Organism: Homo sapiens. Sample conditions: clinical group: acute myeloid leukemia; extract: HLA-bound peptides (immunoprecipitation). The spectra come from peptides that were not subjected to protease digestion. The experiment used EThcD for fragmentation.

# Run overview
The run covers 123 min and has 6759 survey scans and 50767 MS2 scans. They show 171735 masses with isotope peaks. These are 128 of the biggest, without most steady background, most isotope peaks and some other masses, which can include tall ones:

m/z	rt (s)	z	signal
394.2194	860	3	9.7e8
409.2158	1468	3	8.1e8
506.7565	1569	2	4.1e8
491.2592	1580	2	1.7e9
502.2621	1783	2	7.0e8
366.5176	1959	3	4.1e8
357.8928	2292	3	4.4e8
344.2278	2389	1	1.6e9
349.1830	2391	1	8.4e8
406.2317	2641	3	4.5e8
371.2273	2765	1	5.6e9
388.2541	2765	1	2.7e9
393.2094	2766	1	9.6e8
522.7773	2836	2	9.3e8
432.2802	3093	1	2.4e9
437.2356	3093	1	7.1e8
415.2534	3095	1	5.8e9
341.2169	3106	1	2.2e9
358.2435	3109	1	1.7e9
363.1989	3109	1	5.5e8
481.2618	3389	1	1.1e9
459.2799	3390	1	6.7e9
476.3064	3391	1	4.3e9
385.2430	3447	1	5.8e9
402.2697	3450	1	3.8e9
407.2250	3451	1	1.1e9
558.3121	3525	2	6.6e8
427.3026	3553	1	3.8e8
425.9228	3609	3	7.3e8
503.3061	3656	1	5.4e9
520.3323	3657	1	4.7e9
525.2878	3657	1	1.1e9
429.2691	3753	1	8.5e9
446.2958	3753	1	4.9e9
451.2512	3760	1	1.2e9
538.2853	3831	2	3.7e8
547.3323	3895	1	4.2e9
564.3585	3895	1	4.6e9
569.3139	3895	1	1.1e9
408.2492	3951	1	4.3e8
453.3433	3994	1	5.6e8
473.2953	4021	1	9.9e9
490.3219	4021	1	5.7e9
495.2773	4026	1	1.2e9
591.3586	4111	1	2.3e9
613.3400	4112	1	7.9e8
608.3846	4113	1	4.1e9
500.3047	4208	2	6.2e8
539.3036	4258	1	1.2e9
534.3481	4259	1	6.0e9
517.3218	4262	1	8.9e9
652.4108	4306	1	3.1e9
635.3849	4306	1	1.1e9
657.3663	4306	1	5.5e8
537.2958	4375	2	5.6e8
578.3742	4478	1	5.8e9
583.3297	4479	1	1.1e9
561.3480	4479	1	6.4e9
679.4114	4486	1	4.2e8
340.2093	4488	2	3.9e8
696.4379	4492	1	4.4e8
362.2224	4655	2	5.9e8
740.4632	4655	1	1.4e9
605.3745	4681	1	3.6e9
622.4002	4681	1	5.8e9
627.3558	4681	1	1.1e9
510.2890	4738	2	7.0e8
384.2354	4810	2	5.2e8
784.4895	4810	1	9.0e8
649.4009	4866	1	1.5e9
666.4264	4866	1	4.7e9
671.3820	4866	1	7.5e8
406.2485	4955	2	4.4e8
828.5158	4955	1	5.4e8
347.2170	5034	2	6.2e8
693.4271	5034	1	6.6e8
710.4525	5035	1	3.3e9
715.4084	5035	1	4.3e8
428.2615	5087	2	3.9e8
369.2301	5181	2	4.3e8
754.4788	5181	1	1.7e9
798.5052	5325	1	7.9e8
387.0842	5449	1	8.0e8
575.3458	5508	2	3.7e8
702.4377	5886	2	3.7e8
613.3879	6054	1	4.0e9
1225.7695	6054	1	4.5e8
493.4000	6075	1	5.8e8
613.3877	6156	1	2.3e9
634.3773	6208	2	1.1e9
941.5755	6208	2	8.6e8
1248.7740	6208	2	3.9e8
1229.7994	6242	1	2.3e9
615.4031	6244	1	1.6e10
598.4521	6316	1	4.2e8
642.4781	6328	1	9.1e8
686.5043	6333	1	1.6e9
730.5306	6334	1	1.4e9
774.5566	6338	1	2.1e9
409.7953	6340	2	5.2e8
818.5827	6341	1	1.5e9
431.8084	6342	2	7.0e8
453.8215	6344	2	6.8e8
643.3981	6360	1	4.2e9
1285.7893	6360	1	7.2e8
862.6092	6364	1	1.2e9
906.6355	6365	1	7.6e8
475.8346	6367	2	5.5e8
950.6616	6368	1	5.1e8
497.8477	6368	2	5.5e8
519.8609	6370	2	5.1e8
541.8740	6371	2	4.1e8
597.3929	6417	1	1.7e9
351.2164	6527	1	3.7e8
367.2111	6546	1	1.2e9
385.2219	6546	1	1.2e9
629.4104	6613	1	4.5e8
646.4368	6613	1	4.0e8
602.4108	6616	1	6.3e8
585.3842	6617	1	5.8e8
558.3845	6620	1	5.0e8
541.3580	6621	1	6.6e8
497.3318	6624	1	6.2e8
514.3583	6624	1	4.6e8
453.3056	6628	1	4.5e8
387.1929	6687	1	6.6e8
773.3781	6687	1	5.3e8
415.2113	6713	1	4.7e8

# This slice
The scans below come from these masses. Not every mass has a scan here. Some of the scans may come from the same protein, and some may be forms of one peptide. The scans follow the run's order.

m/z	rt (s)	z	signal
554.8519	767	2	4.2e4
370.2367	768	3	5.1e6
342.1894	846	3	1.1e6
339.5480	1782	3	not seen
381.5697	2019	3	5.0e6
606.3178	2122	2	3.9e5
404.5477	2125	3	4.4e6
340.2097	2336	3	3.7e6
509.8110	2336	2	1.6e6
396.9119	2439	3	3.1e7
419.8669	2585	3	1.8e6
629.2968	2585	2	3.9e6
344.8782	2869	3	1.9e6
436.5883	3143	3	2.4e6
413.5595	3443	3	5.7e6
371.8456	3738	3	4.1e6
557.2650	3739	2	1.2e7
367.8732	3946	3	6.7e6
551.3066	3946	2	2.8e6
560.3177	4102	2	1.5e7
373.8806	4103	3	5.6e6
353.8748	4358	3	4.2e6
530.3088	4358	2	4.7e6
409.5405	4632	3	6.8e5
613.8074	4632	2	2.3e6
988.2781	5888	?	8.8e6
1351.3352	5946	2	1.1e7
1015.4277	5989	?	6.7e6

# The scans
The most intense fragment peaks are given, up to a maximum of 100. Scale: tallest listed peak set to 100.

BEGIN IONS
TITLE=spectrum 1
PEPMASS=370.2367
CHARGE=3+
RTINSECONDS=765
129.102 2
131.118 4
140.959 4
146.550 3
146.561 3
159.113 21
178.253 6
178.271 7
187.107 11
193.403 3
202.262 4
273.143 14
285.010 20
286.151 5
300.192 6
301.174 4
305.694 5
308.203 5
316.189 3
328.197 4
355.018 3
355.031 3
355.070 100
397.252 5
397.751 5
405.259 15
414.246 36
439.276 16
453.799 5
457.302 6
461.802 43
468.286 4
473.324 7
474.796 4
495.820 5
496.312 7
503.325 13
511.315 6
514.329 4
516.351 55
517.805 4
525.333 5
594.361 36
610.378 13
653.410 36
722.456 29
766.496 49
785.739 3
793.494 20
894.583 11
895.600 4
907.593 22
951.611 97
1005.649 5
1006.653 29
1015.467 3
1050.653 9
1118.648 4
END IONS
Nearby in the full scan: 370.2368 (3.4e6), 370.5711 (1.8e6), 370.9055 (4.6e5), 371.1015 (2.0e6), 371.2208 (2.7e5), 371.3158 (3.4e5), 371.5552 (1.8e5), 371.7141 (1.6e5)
Identified fragments: 473.32 is y4, 610.38 is y5, 305.69 is y5^2+, 405.26 is y7^2+, 461.80 is y8^2+, 308.20 is y8^3+, 457.30 is z4, 594.36 is z5, 722.46 is z6, 793.49 is z7, 397.25 is z7^2+, 453.80 is z8^2+, 1005.65 is z9, 503.33 is z9^2+, 187.11 is b2, 300.19 is b3, 516.35 is c5, 653.41 is c6, 766.50 is c7, 894.58 is c8, 951.61 is c9, 1006.65 is z9+H, 159.11 is a2
What it could be: {"SVIAKHLKGR": "99%"}
From: Transcriptional activator Myb (MYB, P10242)

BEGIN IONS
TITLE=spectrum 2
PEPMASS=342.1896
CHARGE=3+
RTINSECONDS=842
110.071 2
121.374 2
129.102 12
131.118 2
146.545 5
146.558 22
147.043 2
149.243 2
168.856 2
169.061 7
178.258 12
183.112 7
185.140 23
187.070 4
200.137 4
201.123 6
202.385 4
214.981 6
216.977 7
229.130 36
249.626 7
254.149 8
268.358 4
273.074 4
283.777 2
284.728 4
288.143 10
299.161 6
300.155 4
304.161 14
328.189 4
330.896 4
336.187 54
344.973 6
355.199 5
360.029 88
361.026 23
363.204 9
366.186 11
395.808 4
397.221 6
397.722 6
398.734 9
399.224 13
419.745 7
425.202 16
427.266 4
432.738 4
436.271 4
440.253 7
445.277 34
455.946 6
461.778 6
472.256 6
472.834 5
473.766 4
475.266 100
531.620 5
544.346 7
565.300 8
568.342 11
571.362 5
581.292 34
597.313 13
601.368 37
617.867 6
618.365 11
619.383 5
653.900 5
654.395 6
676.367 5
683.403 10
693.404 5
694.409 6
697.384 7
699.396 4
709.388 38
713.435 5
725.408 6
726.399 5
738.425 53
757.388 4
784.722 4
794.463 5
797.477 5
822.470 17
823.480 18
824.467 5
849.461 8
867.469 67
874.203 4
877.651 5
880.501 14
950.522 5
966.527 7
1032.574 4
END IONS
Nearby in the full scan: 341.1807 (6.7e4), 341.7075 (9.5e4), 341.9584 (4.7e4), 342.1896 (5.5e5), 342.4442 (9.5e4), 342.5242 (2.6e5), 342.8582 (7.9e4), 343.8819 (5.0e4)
Identified fragments: 304.16 is y2, 249.63 is y4^2+, 597.31 is y5, 299.16 is y5^2+, 725.41 is y6, 363.20 is y6^2+, 419.75 is y7^2+, 288.14 is z2, 425.20 is z3, 581.29 is z5, 709.39 is z6, 355.20 is z6^2+, 822.47 is z7, 440.25 is z8^2+, 187.07 is b2, 300.16 is b3, 445.28 is c4, 544.35 is c5, 601.37 is c6, 738.43 is c7, 867.47 is c8, 823.48 is z7+H, 880.50 is z8+H, 169.06 is b2-H2O, 336.19 is prec-H2O^3+, 110.07 is imm(H)
What it could be: {"EGIKVGHER": "99%"}
From: Transmembrane prolyl 4-hydroxylase (P4HTM, Q9NXG6)

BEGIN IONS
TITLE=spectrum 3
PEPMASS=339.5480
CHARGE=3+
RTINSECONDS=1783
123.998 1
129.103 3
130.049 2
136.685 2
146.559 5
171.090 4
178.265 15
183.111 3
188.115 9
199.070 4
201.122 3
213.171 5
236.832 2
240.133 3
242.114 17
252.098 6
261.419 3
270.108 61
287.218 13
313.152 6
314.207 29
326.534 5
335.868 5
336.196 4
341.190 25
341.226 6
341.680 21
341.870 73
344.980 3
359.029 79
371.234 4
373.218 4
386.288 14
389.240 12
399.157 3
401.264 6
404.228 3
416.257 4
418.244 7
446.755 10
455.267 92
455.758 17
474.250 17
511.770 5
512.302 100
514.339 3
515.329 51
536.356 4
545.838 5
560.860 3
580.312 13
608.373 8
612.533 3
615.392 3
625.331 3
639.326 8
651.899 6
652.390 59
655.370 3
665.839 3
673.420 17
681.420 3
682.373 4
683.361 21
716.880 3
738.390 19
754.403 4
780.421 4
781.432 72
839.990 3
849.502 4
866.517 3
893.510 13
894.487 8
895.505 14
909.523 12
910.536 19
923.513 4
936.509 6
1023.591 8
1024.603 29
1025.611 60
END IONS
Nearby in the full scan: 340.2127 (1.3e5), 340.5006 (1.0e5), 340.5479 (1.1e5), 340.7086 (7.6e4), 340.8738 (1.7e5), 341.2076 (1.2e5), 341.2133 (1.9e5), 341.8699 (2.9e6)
Identified fragments: none
What it could be: unassigned

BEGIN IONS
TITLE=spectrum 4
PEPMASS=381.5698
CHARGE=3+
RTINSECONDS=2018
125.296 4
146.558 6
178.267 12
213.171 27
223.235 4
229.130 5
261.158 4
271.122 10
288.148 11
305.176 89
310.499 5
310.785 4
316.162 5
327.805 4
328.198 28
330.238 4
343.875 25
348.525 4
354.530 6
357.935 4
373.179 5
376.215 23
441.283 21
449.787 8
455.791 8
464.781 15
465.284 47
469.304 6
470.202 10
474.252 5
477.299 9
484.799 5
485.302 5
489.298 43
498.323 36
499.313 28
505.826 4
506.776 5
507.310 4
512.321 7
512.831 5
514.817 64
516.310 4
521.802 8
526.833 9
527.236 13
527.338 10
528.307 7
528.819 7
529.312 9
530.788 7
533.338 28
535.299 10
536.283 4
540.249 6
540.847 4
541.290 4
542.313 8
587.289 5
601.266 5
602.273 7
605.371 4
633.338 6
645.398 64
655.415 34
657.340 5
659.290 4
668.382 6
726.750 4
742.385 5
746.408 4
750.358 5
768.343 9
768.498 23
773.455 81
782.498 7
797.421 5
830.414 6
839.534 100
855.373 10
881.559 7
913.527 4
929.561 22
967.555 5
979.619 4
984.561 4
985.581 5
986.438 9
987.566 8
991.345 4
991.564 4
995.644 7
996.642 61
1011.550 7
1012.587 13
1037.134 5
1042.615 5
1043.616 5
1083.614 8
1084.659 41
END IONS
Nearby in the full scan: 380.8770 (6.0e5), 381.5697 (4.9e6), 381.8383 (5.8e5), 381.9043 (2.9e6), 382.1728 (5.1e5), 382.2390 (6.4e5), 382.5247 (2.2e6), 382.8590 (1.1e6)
Identified fragments: 499.31 is z4, 655.42 is z5, 768.50 is z6, 839.53 is z7, 995.64 is z8, 498.32 is z8^2+, 288.15 is b2, 305.18 is c2, 376.22 is c3, 489.30 is c4, 645.40 is c5, 773.46 is c6, 929.56 is c7, 465.28 is c7^2+, 514.82 is c8^2+, 996.64 is z8+H, 271.12 is b2-NH3
What it could be: {"MRAIRQRVL": "99%"}
From: Transmembrane prolyl 4-hydroxylase (P4HTM, Q9NXG6)

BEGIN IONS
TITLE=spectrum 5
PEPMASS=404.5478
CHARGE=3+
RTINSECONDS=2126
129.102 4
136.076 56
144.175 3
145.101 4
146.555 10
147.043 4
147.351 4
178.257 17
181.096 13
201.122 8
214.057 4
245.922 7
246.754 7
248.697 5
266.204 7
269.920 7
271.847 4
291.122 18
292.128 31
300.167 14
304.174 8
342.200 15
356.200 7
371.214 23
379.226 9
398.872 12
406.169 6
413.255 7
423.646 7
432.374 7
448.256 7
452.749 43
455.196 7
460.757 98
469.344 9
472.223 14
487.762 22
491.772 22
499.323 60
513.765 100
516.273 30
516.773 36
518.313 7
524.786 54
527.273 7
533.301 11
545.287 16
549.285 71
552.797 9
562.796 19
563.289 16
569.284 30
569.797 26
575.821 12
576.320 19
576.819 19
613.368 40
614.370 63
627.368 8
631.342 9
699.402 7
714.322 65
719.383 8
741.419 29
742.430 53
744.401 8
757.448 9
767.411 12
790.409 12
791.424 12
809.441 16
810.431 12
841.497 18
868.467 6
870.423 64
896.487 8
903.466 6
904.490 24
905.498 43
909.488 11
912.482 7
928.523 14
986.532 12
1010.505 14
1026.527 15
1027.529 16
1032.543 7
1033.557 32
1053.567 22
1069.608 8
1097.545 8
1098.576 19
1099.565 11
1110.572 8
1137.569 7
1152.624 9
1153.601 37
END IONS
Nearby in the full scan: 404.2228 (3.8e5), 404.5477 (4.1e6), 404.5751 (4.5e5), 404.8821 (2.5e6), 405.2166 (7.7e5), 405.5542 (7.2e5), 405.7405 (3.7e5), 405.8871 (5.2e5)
Identified fragments: 757.45 is y6, 379.23 is y6^2+, 460.76 is y7^2+, 524.79 is y8^2+, 499.32 is z4, 613.37 is z5, 741.42 is z6, 371.21 is z6^2+, 904.49 is z7, 452.75 is z7^2+, 1032.54 is z8, 516.77 is z8^2+, 292.13 is b2, 455.20 is b3, 181.10 is c1, 472.22 is c3, 714.32 is c5, 870.42 is c6, 1026.53 is c7, 513.77 is c7^2+, 1097.55 is c8, 549.29 is c8^2+, 903.47 is y7-NH3, 516.27 is y8-NH3^2+, 614.37 is z5+H, 742.43 is z6+H, 905.50 is z7+H, 1033.56 is z8+H, 398.87 is prec-NH3^3+, 406.17 is internal YQN, 136.08 is imm(Y), 1027.53 is c7 isotope
What it could be: {"YQYQNRRAL": "99%"}
From: Programmed cell death protein 10 (PDCD10, Q9BUL8)

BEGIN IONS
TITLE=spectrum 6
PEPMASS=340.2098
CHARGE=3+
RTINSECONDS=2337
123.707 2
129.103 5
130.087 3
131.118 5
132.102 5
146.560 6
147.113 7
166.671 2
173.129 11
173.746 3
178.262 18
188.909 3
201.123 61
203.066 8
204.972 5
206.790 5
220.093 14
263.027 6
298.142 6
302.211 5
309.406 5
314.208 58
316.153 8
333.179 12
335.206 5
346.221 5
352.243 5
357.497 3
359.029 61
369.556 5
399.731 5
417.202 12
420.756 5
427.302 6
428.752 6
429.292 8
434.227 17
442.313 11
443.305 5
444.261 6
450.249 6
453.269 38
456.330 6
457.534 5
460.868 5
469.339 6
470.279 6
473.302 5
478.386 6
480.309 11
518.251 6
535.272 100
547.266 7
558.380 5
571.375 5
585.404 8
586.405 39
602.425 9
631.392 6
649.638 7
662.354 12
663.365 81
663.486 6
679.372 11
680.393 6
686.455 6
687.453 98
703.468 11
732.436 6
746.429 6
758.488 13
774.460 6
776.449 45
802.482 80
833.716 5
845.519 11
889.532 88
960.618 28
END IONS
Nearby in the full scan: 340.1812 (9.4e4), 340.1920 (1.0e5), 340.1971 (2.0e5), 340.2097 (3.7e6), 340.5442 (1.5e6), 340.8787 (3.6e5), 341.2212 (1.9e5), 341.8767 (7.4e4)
Identified fragments: 147.11 is y1, 602.43 is y5, 703.47 is y6, 352.24 is y6^2+, 453.27 is y8^2+, 586.41 is z5, 687.45 is z6, 802.48 is z7, 201.12 is b2, 316.15 is b3, 417.20 is b4, 518.25 is b5, 131.12 is c1, 333.18 is c3, 434.23 is c4, 535.27 is c5, 663.37 is c6, 776.45 is c7, 889.53 is c8, 129.10 is y1-H2O, 130.09 is y1-NH3, 585.40 is y5-NH3, 686.46 is y6-NH3, 444.26 is y8-H2O^2+, 298.14 is b3-H2O, 173.13 is a2, 203.07 is internal SD
What it could be: {"ISDTTKLLK": "99%"}
From: Phospholipid phosphatase-related protein type 3 (PLPPR3, Q6T4P5)

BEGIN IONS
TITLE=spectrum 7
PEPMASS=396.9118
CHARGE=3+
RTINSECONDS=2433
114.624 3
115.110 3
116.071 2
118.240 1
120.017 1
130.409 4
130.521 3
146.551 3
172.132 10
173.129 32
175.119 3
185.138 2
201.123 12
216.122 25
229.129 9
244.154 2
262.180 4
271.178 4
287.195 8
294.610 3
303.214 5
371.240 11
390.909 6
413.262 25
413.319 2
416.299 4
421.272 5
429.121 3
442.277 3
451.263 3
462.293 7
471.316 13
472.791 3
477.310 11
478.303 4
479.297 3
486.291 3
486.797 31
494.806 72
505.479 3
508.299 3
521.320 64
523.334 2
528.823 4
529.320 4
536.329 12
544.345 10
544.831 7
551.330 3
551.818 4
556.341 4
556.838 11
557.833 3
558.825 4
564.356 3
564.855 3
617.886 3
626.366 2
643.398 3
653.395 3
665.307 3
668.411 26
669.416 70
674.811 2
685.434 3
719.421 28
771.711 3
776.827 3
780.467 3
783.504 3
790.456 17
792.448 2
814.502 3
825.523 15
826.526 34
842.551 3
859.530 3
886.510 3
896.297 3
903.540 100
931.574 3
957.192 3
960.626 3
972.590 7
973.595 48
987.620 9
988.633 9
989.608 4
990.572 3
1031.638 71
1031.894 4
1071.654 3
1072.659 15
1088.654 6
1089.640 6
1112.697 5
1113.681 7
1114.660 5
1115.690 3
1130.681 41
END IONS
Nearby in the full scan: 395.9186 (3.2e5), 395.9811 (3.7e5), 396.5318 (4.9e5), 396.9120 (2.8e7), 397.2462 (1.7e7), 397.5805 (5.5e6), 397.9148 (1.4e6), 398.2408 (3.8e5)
Identified fragments: 175.12 is y1, 303.21 is y2, 416.30 is y3, 685.43 is y6, 421.27 is y7^2+, 494.81 is y8^2+, 544.35 is y9^2+, 287.20 is z2, 471.32 is z4, 669.42 is z6, 825.52 is z7, 413.26 is z7^2+, 972.59 is z8, 486.80 is z8^2+, 1071.65 is z9, 536.33 is z9^2+, 201.12 is b2, 886.51 is b8, 521.32 is c4, 719.42 is c6, 790.46 is c7, 903.54 is c8, 1031.64 is c9, 668.41 is y6-NH3, 826.53 is z7+H, 973.60 is z8+H, 1072.66 is z9+H, 173.13 is a2, 390.91 is prec-H2O^3+
What it could be: {"TVFRTPAIKR": "99%"}
From: Transcriptional activator Myb (MYB, P10242)

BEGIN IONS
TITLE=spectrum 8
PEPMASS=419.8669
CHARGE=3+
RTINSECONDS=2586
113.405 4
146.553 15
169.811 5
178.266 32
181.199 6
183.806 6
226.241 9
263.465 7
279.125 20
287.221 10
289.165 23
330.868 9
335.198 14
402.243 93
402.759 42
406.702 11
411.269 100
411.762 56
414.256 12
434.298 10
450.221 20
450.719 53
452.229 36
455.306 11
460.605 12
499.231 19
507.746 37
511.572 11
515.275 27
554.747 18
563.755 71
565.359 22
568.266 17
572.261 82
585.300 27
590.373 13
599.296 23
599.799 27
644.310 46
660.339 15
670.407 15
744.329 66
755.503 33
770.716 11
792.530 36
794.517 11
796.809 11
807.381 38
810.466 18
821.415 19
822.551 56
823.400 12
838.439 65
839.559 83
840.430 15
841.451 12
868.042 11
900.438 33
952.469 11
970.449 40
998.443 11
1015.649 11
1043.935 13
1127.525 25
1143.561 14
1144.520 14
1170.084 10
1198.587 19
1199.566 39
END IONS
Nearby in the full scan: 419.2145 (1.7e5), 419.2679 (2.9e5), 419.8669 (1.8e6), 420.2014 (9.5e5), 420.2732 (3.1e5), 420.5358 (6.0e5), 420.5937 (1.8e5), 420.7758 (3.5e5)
Identified fragments: 660.34 is y5, 823.40 is y6, 515.28 is z4, 644.31 is z5, 807.38 is z6, 970.45 is z7, 499.23 is b7^2+, 563.76 is b8^2+, 289.17 is c2, 452.23 is c3, 744.33 is c5, 900.44 is c6, 450.72 is c6^2+, 507.75 is c7^2+, 572.26 is c8^2+, 554.75 is b8-H2O^2+
What it could be: {"DRYYERNEL": "99%"}
From: RNA-binding protein 27 (RBM27, Q9P2N5)

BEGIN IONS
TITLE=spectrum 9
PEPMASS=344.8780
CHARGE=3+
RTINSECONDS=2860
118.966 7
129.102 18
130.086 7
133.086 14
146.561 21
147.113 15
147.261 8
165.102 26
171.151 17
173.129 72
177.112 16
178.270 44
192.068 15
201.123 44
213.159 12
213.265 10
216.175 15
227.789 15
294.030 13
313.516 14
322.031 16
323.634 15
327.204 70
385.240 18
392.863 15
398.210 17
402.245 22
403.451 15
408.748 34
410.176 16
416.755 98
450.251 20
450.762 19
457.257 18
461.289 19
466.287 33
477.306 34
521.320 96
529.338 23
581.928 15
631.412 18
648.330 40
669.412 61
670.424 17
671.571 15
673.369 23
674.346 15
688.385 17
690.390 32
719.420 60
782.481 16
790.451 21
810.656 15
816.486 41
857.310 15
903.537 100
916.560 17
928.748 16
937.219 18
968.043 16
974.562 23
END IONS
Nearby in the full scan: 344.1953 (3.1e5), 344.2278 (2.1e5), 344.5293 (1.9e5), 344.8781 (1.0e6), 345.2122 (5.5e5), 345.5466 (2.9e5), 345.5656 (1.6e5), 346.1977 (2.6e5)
Against scan 7, this peptide measures about 156.10 Da lighter. The peaks in common include that scan's b2, c4, c6, c7 and c8. Moved by the same mass, divided by the ion's charge: scan 7's y2 to 147.11 (y1 here), y6 to 529.34 (y5 here), y8^2+ to 416.76 (y7^2+ here), y9^2+ to 466.29 (y8^2+ here), z7 to 669.41 (z6 here).
Identified fragments: 147.11 is y1, 529.34 is y5, 416.76 is y7^2+, 466.29 is y8^2+, 669.41 is z6, 816.49 is z7, 408.75 is z7^2+, 201.12 is b2, 521.32 is c4, 719.42 is c6, 790.45 is c7, 903.54 is c8, 129.10 is y1-H2O, 130.09 is y1-NH3, 670.42 is z6+H, 916.56 is z8+H, 173.13 is a2
What it could be: {"TVFRTPAIK": "99%"}
From: Transcriptional activator Myb (MYB, P10242)

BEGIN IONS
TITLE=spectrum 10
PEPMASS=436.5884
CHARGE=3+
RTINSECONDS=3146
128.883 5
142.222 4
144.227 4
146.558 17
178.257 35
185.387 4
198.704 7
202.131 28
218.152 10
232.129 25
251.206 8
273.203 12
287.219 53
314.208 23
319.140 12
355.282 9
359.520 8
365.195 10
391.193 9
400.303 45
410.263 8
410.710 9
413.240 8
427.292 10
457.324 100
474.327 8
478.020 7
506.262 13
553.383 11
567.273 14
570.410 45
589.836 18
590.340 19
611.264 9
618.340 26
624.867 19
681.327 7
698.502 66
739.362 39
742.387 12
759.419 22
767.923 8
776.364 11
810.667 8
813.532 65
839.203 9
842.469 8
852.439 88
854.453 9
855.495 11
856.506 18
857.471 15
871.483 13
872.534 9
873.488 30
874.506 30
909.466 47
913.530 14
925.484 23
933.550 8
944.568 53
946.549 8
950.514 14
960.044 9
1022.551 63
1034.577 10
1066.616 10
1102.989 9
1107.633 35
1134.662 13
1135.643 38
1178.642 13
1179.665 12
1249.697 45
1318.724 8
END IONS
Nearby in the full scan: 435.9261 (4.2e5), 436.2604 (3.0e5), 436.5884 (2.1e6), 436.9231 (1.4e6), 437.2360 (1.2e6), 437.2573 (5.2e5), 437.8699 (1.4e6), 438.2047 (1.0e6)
Identified fragments: 218.15 is y2, 925.48 is y8, 202.13 is z2, 365.20 is z3, 611.26 is z5, 739.36 is z6, 852.44 is z7, 909.47 is z8, 1022.55 is z9, 1135.64 is z10, 553.38 is b5, 287.22 is c2, 400.30 is c3, 457.32 is c4, 570.41 is c5, 698.50 is c6, 813.53 is c7, 944.57 is c8, 1107.63 is c9, 589.84 is c10^2+, 355.28 is a3, 590.34 is c10^2+ isotope
What it could be: {"RLIGIKDMYAK": "99%"}
From: Small ribosomal subunit protein uS5m (MRPS5, P82675)

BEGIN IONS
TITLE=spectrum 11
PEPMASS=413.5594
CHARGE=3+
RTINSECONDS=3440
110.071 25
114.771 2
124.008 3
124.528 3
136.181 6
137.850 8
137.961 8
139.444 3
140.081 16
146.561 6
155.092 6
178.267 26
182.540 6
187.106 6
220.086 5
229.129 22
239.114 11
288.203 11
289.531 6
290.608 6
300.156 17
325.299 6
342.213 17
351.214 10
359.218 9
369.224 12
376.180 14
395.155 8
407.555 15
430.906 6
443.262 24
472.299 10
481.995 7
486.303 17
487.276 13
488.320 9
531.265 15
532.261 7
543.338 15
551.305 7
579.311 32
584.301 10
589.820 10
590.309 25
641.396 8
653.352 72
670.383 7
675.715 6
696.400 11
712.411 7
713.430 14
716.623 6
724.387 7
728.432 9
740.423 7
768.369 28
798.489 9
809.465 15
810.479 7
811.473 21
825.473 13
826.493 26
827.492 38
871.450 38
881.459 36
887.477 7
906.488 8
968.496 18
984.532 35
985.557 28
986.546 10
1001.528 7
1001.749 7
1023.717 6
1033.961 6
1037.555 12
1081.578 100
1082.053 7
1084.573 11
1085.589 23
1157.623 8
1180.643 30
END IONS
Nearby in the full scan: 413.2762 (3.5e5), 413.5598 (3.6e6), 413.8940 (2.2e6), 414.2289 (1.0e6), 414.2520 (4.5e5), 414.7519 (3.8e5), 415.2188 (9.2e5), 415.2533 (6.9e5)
Identified fragments: 288.20 is y2, 488.32 is y4, 887.48 is y7, 551.31 is y9^2+, 359.22 is z3, 472.30 is z4, 724.39 is z6, 871.45 is z7, 984.53 is z8, 1085.59 is z9, 239.11 is b2, 376.18 is b6^2+, 155.09 is c1, 369.22 is c3, 653.35 is c5, 768.37 is c6, 881.46 is c7, 968.50 is c8, 1081.58 is c9, 1084.57 is y9-NH3, 407.56 is prec-H2O^3+, 110.07 is imm(H)
What it could be: {"HTIFHDISLR": "99%"}
From: Small ribosomal subunit protein uS5m (MRPS5, P82675)

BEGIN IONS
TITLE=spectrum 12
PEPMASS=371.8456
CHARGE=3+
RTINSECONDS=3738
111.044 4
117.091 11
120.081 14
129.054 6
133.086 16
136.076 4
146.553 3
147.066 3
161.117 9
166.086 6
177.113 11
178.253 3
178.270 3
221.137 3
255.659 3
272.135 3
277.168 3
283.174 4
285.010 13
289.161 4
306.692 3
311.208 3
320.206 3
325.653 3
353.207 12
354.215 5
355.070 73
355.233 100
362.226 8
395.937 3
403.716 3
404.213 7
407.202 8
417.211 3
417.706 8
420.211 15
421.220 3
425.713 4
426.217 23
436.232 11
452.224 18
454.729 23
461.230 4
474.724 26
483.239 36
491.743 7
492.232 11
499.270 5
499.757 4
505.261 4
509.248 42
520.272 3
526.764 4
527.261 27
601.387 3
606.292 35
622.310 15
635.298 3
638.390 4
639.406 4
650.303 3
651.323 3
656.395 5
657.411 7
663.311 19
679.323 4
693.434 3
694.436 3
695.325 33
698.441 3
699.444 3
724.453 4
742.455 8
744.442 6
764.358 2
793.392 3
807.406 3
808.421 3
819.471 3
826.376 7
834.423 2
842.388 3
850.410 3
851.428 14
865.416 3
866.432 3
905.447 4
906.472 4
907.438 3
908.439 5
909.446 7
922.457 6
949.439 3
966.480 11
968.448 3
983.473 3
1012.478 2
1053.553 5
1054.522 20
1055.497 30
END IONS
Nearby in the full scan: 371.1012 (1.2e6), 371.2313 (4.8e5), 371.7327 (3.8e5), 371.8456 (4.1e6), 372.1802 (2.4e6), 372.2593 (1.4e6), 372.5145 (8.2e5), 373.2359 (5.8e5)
Identified fragments: 166.09 is y1, 436.23 is y4, 622.31 is y5, 679.32 is y6, 842.39 is y7, 499.76 is y8^2+, 420.21 is z4, 606.29 is z5, 663.31 is z6, 826.38 is z7, 491.74 is z8^2+, 272.14 is b2, 417.71 is b6^2+, 474.72 is b8^2+, 289.16 is c2, 452.22 is c3, 509.25 is c4, 695.33 is c5, 851.43 is c6, 426.22 is c6^2+, 908.44 is c7, 454.73 is c7^2+, 483.24 is c8^2+, 421.22 is z4+H, 907.44 is c7-H, 407.20 is a3, 120.08 is imm(F), 136.08 is imm(Y)
What it could be: {"DRYGWRGGF": "99%"}
From: Monocarboxylate transporter 4 (SLC16A3, O15427)

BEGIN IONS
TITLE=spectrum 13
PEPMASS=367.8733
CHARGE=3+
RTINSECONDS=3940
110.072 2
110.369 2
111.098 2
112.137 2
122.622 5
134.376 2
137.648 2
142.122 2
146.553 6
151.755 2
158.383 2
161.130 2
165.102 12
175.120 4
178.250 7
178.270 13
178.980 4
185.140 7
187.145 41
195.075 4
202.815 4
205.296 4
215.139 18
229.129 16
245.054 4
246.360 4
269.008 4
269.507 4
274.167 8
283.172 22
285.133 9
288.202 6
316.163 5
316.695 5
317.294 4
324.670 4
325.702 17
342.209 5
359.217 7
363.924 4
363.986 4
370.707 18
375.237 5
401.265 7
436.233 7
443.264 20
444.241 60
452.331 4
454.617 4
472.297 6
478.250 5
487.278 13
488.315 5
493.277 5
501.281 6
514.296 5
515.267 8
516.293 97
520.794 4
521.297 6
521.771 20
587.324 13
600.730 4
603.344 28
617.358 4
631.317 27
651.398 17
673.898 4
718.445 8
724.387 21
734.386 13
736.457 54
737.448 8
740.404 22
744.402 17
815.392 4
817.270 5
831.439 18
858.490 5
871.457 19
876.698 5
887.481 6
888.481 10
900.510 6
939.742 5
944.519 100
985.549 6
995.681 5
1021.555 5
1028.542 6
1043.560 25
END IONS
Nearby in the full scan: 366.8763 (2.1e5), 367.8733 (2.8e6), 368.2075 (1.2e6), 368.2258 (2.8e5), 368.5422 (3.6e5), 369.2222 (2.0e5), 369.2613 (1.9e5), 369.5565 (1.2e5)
Relative to scan 11, this peptide measures about 137.06 Da lighter. Recurring here: scan 11's y2, y4, y7, z3, z4, z6 and z7. Moved by the same mass: that scan's c5 to 516.29 (c4 here), c6 to 631.32 (c5 here), c7 to 744.40 (c6 here), c8 to 831.44 (c7 here), c9 to 944.52 (c8 here).
Identified fragments: 175.12 is y1, 288.20 is y2, 375.24 is y3, 488.32 is y4, 603.34 is y5, 740.40 is y6, 370.71 is y6^2+, 887.48 is y7, 444.24 is y7^2+, 359.22 is z3, 472.30 is z4, 587.32 is z5, 724.39 is z6, 871.46 is z7, 436.23 is z7^2+, 215.14 is b2, 516.29 is c4, 631.32 is c5, 316.16 is c5^2+, 744.40 is c6, 831.44 is c7, 944.52 is c8, 985.55 is z8+H, 187.15 is a2, 285.13 is internal FH, 110.07 is imm(H)
What it could be: {"TIFHDISLR": "99%"}
From: Small ribosomal subunit protein uS5m (MRPS5, P82675)

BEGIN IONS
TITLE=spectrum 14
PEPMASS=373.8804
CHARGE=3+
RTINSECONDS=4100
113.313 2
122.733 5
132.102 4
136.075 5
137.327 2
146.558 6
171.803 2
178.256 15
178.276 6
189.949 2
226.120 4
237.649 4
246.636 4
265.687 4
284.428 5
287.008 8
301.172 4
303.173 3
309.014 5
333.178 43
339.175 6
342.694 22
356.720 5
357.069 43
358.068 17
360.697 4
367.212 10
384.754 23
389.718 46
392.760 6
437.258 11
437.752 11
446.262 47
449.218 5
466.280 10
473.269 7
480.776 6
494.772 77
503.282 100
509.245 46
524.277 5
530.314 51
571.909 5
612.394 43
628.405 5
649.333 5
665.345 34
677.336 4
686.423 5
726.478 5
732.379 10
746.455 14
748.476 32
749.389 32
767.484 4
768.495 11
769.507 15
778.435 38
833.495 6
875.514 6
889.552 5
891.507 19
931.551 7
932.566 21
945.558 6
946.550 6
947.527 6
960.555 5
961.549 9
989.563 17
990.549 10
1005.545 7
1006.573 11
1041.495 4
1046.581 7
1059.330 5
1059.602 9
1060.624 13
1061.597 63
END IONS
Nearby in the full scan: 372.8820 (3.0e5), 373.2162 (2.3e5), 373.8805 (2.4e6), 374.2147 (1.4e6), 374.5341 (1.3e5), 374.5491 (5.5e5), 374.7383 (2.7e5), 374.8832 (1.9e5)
Identified fragments: 132.10 is y1, 628.41 is y5, 392.76 is y6^2+, 612.39 is z5, 768.50 is z6, 384.75 is z6^2+, 931.55 is z7, 466.28 is z7^2+, 437.75 is b7^2+, 494.77 is b8^2+, 509.25 is c4, 665.35 is c5, 333.18 is c5^2+, 778.44 is c6, 389.72 is c6^2+, 891.51 is c7, 446.26 is c7^2+, 1005.55 is c8, 503.28 is c8^2+, 767.48 is y6-NH3, 769.51 is z6+H, 932.57 is z7+H, 136.08 is imm(Y)
What it could be: {"DGYRRILNL": "99%"}
From: General transcription factor 3C polypeptide 3 (GTF3C3, Q9Y5Q9)

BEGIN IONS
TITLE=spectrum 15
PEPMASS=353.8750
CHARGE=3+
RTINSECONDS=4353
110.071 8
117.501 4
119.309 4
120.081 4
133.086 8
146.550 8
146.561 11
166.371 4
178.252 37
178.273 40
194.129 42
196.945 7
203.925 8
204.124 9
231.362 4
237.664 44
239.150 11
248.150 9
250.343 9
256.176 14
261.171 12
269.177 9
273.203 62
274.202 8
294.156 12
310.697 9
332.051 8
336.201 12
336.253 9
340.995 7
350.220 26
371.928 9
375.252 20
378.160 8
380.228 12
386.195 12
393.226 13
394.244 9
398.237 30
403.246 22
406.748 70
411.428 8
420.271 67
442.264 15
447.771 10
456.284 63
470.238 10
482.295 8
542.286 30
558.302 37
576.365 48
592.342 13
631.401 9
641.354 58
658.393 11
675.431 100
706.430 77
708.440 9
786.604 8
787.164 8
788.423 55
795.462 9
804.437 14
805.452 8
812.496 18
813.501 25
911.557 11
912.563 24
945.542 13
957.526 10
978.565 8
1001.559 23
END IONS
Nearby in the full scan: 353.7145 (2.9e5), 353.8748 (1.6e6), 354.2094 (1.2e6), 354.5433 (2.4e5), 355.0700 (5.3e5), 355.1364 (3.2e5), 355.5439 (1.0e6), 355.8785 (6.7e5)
Identified fragments: 558.30 is y5, 804.44 is y7, 386.20 is z3, 542.29 is z5, 641.35 is z6, 788.42 is z7, 256.18 is b2, 403.25 is b3, 795.46 is b7, 398.24 is b7^2+, 447.77 is b8^2+, 273.20 is c2, 420.27 is c3, 576.37 is c5, 675.43 is c6, 812.50 is c7, 406.75 is c7^2+, 911.56 is c8, 456.28 is c8^2+, 239.15 is b2-NH3, 120.08 is b2-NH3^2+, 375.25 is a3, 294.16 is internal GVH, 336.20 is internal VHV, 393.23 is internal VGVH, 110.07 is imm(H)
What it could be: {"VRFVGVHVF": "99%"}
From: Phospholipid phosphatase-related protein type 3 (PLPPR3, Q6T4P5) (or a close relative)

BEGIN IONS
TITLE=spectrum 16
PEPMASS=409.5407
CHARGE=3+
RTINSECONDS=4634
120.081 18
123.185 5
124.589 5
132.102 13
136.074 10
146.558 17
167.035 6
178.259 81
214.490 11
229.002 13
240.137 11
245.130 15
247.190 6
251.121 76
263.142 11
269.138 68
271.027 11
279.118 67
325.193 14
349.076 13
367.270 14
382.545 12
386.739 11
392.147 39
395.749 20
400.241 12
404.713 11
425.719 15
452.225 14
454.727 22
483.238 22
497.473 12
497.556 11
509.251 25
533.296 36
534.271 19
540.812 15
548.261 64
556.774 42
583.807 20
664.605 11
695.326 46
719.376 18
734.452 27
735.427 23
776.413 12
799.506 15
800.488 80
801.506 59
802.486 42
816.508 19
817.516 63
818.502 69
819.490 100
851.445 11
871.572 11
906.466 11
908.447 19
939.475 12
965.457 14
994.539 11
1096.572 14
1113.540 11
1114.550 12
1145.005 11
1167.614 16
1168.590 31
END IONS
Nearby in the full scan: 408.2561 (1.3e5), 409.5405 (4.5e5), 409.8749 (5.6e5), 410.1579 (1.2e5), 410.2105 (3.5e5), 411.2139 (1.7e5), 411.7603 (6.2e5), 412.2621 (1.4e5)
Against scan 12, this peptide measures about 113.09 Da heavier. The peaks in common include scan 12's c3, c4, c5, c7, c7^2+ and c8^2+. Moved by the same mass: that scan's z4 to 533.30 (z5 here), z5 to 719.38 (z6 here).
Identified fragments: 132.10 is y1, 533.30 is z5, 719.38 is z6, 548.26 is b9^2+, 452.23 is c3, 509.25 is c4, 695.33 is c5, 908.45 is c7, 454.73 is c7^2+, 483.24 is c8^2+, 556.77 is c9^2+, 1096.57 is z9+H, 120.08 is imm(F), 136.07 is imm(Y)
What it could be: {"DRYGWRGGFL": "99%"}
From: Monocarboxylate transporter 4 (SLC16A3, O15427)

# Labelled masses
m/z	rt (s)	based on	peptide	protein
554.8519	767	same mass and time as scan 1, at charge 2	SVIAKHLKGR	MYB
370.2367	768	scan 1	SVIAKHLKGR	MYB
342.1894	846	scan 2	EGIKVGHER	P4HTM
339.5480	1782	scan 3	unassigned	-
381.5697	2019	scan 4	MRAIRQRVL	P4HTM
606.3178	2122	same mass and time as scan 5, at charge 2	YQYQNRRAL	PDCD10
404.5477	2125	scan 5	YQYQNRRAL	PDCD10
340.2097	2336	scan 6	ISDTTKLLK	PLPPR3
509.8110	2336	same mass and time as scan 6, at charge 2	ISDTTKLLK	PLPPR3
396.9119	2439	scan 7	TVFRTPAIKR	MYB
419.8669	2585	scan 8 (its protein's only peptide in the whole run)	DRYYERNEL	RBM27 (rests on one peptide)
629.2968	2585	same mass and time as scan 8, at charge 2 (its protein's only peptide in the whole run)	DRYYERNEL	RBM27 (rests on one peptide)
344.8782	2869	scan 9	TVFRTPAIK	MYB
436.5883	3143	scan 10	RLIGIKDMYAK	MRPS5
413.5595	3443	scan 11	HTIFHDISLR	MRPS5
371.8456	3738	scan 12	DRYGWRGGF	SLC16A3
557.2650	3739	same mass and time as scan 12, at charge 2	DRYGWRGGF	SLC16A3
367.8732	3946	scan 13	TIFHDISLR	MRPS5
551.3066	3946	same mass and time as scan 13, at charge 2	TIFHDISLR	MRPS5
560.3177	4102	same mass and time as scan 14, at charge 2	DGYRRILNL	GTF3C3
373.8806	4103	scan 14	DGYRRILNL	GTF3C3
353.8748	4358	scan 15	VRFVGVHVF	PLPPR3 (or a close relative)
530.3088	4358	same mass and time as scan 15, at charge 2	VRFVGVHVF	PLPPR3 (or a close relative)
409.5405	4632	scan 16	DRYGWRGGFL	SLC16A3
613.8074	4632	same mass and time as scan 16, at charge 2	DRYGWRGGFL	SLC16A3
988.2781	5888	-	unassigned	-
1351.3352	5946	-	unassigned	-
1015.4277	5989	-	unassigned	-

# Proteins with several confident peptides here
- Scans 1, 7 and 9: 3 peptides of Transcriptional activator Myb (MYB, P10242). These scans cover residues 116-125 and 448-457 of its 640 residues.
- Scans 2 and 4: 2 peptides of Transmembrane prolyl 4-hydroxylase (P4HTM, Q9NXG6). These scans cover residues 115-123 and 290-298 of its 502 residues.
- Scans 6 and 15: 2 peptides of Phospholipid phosphatase-related protein type 3 (PLPPR3, Q6T4P5). These scans cover residues 131-139 and 226-234 of its 718 residues. 1 of the peptides could also come from a close relative.
- Scans 10, 11 and 13: 3 peptides of Small ribosomal subunit protein uS5m (MRPS5, P82675). These scans cover residues 288-297 and 325-335 of its 430 residues.
- Scans 12 and 16: 2 peptides of Monocarboxylate transporter 4 (SLC16A3, O15427). These scans cover residues 172-181 of its 465 residues.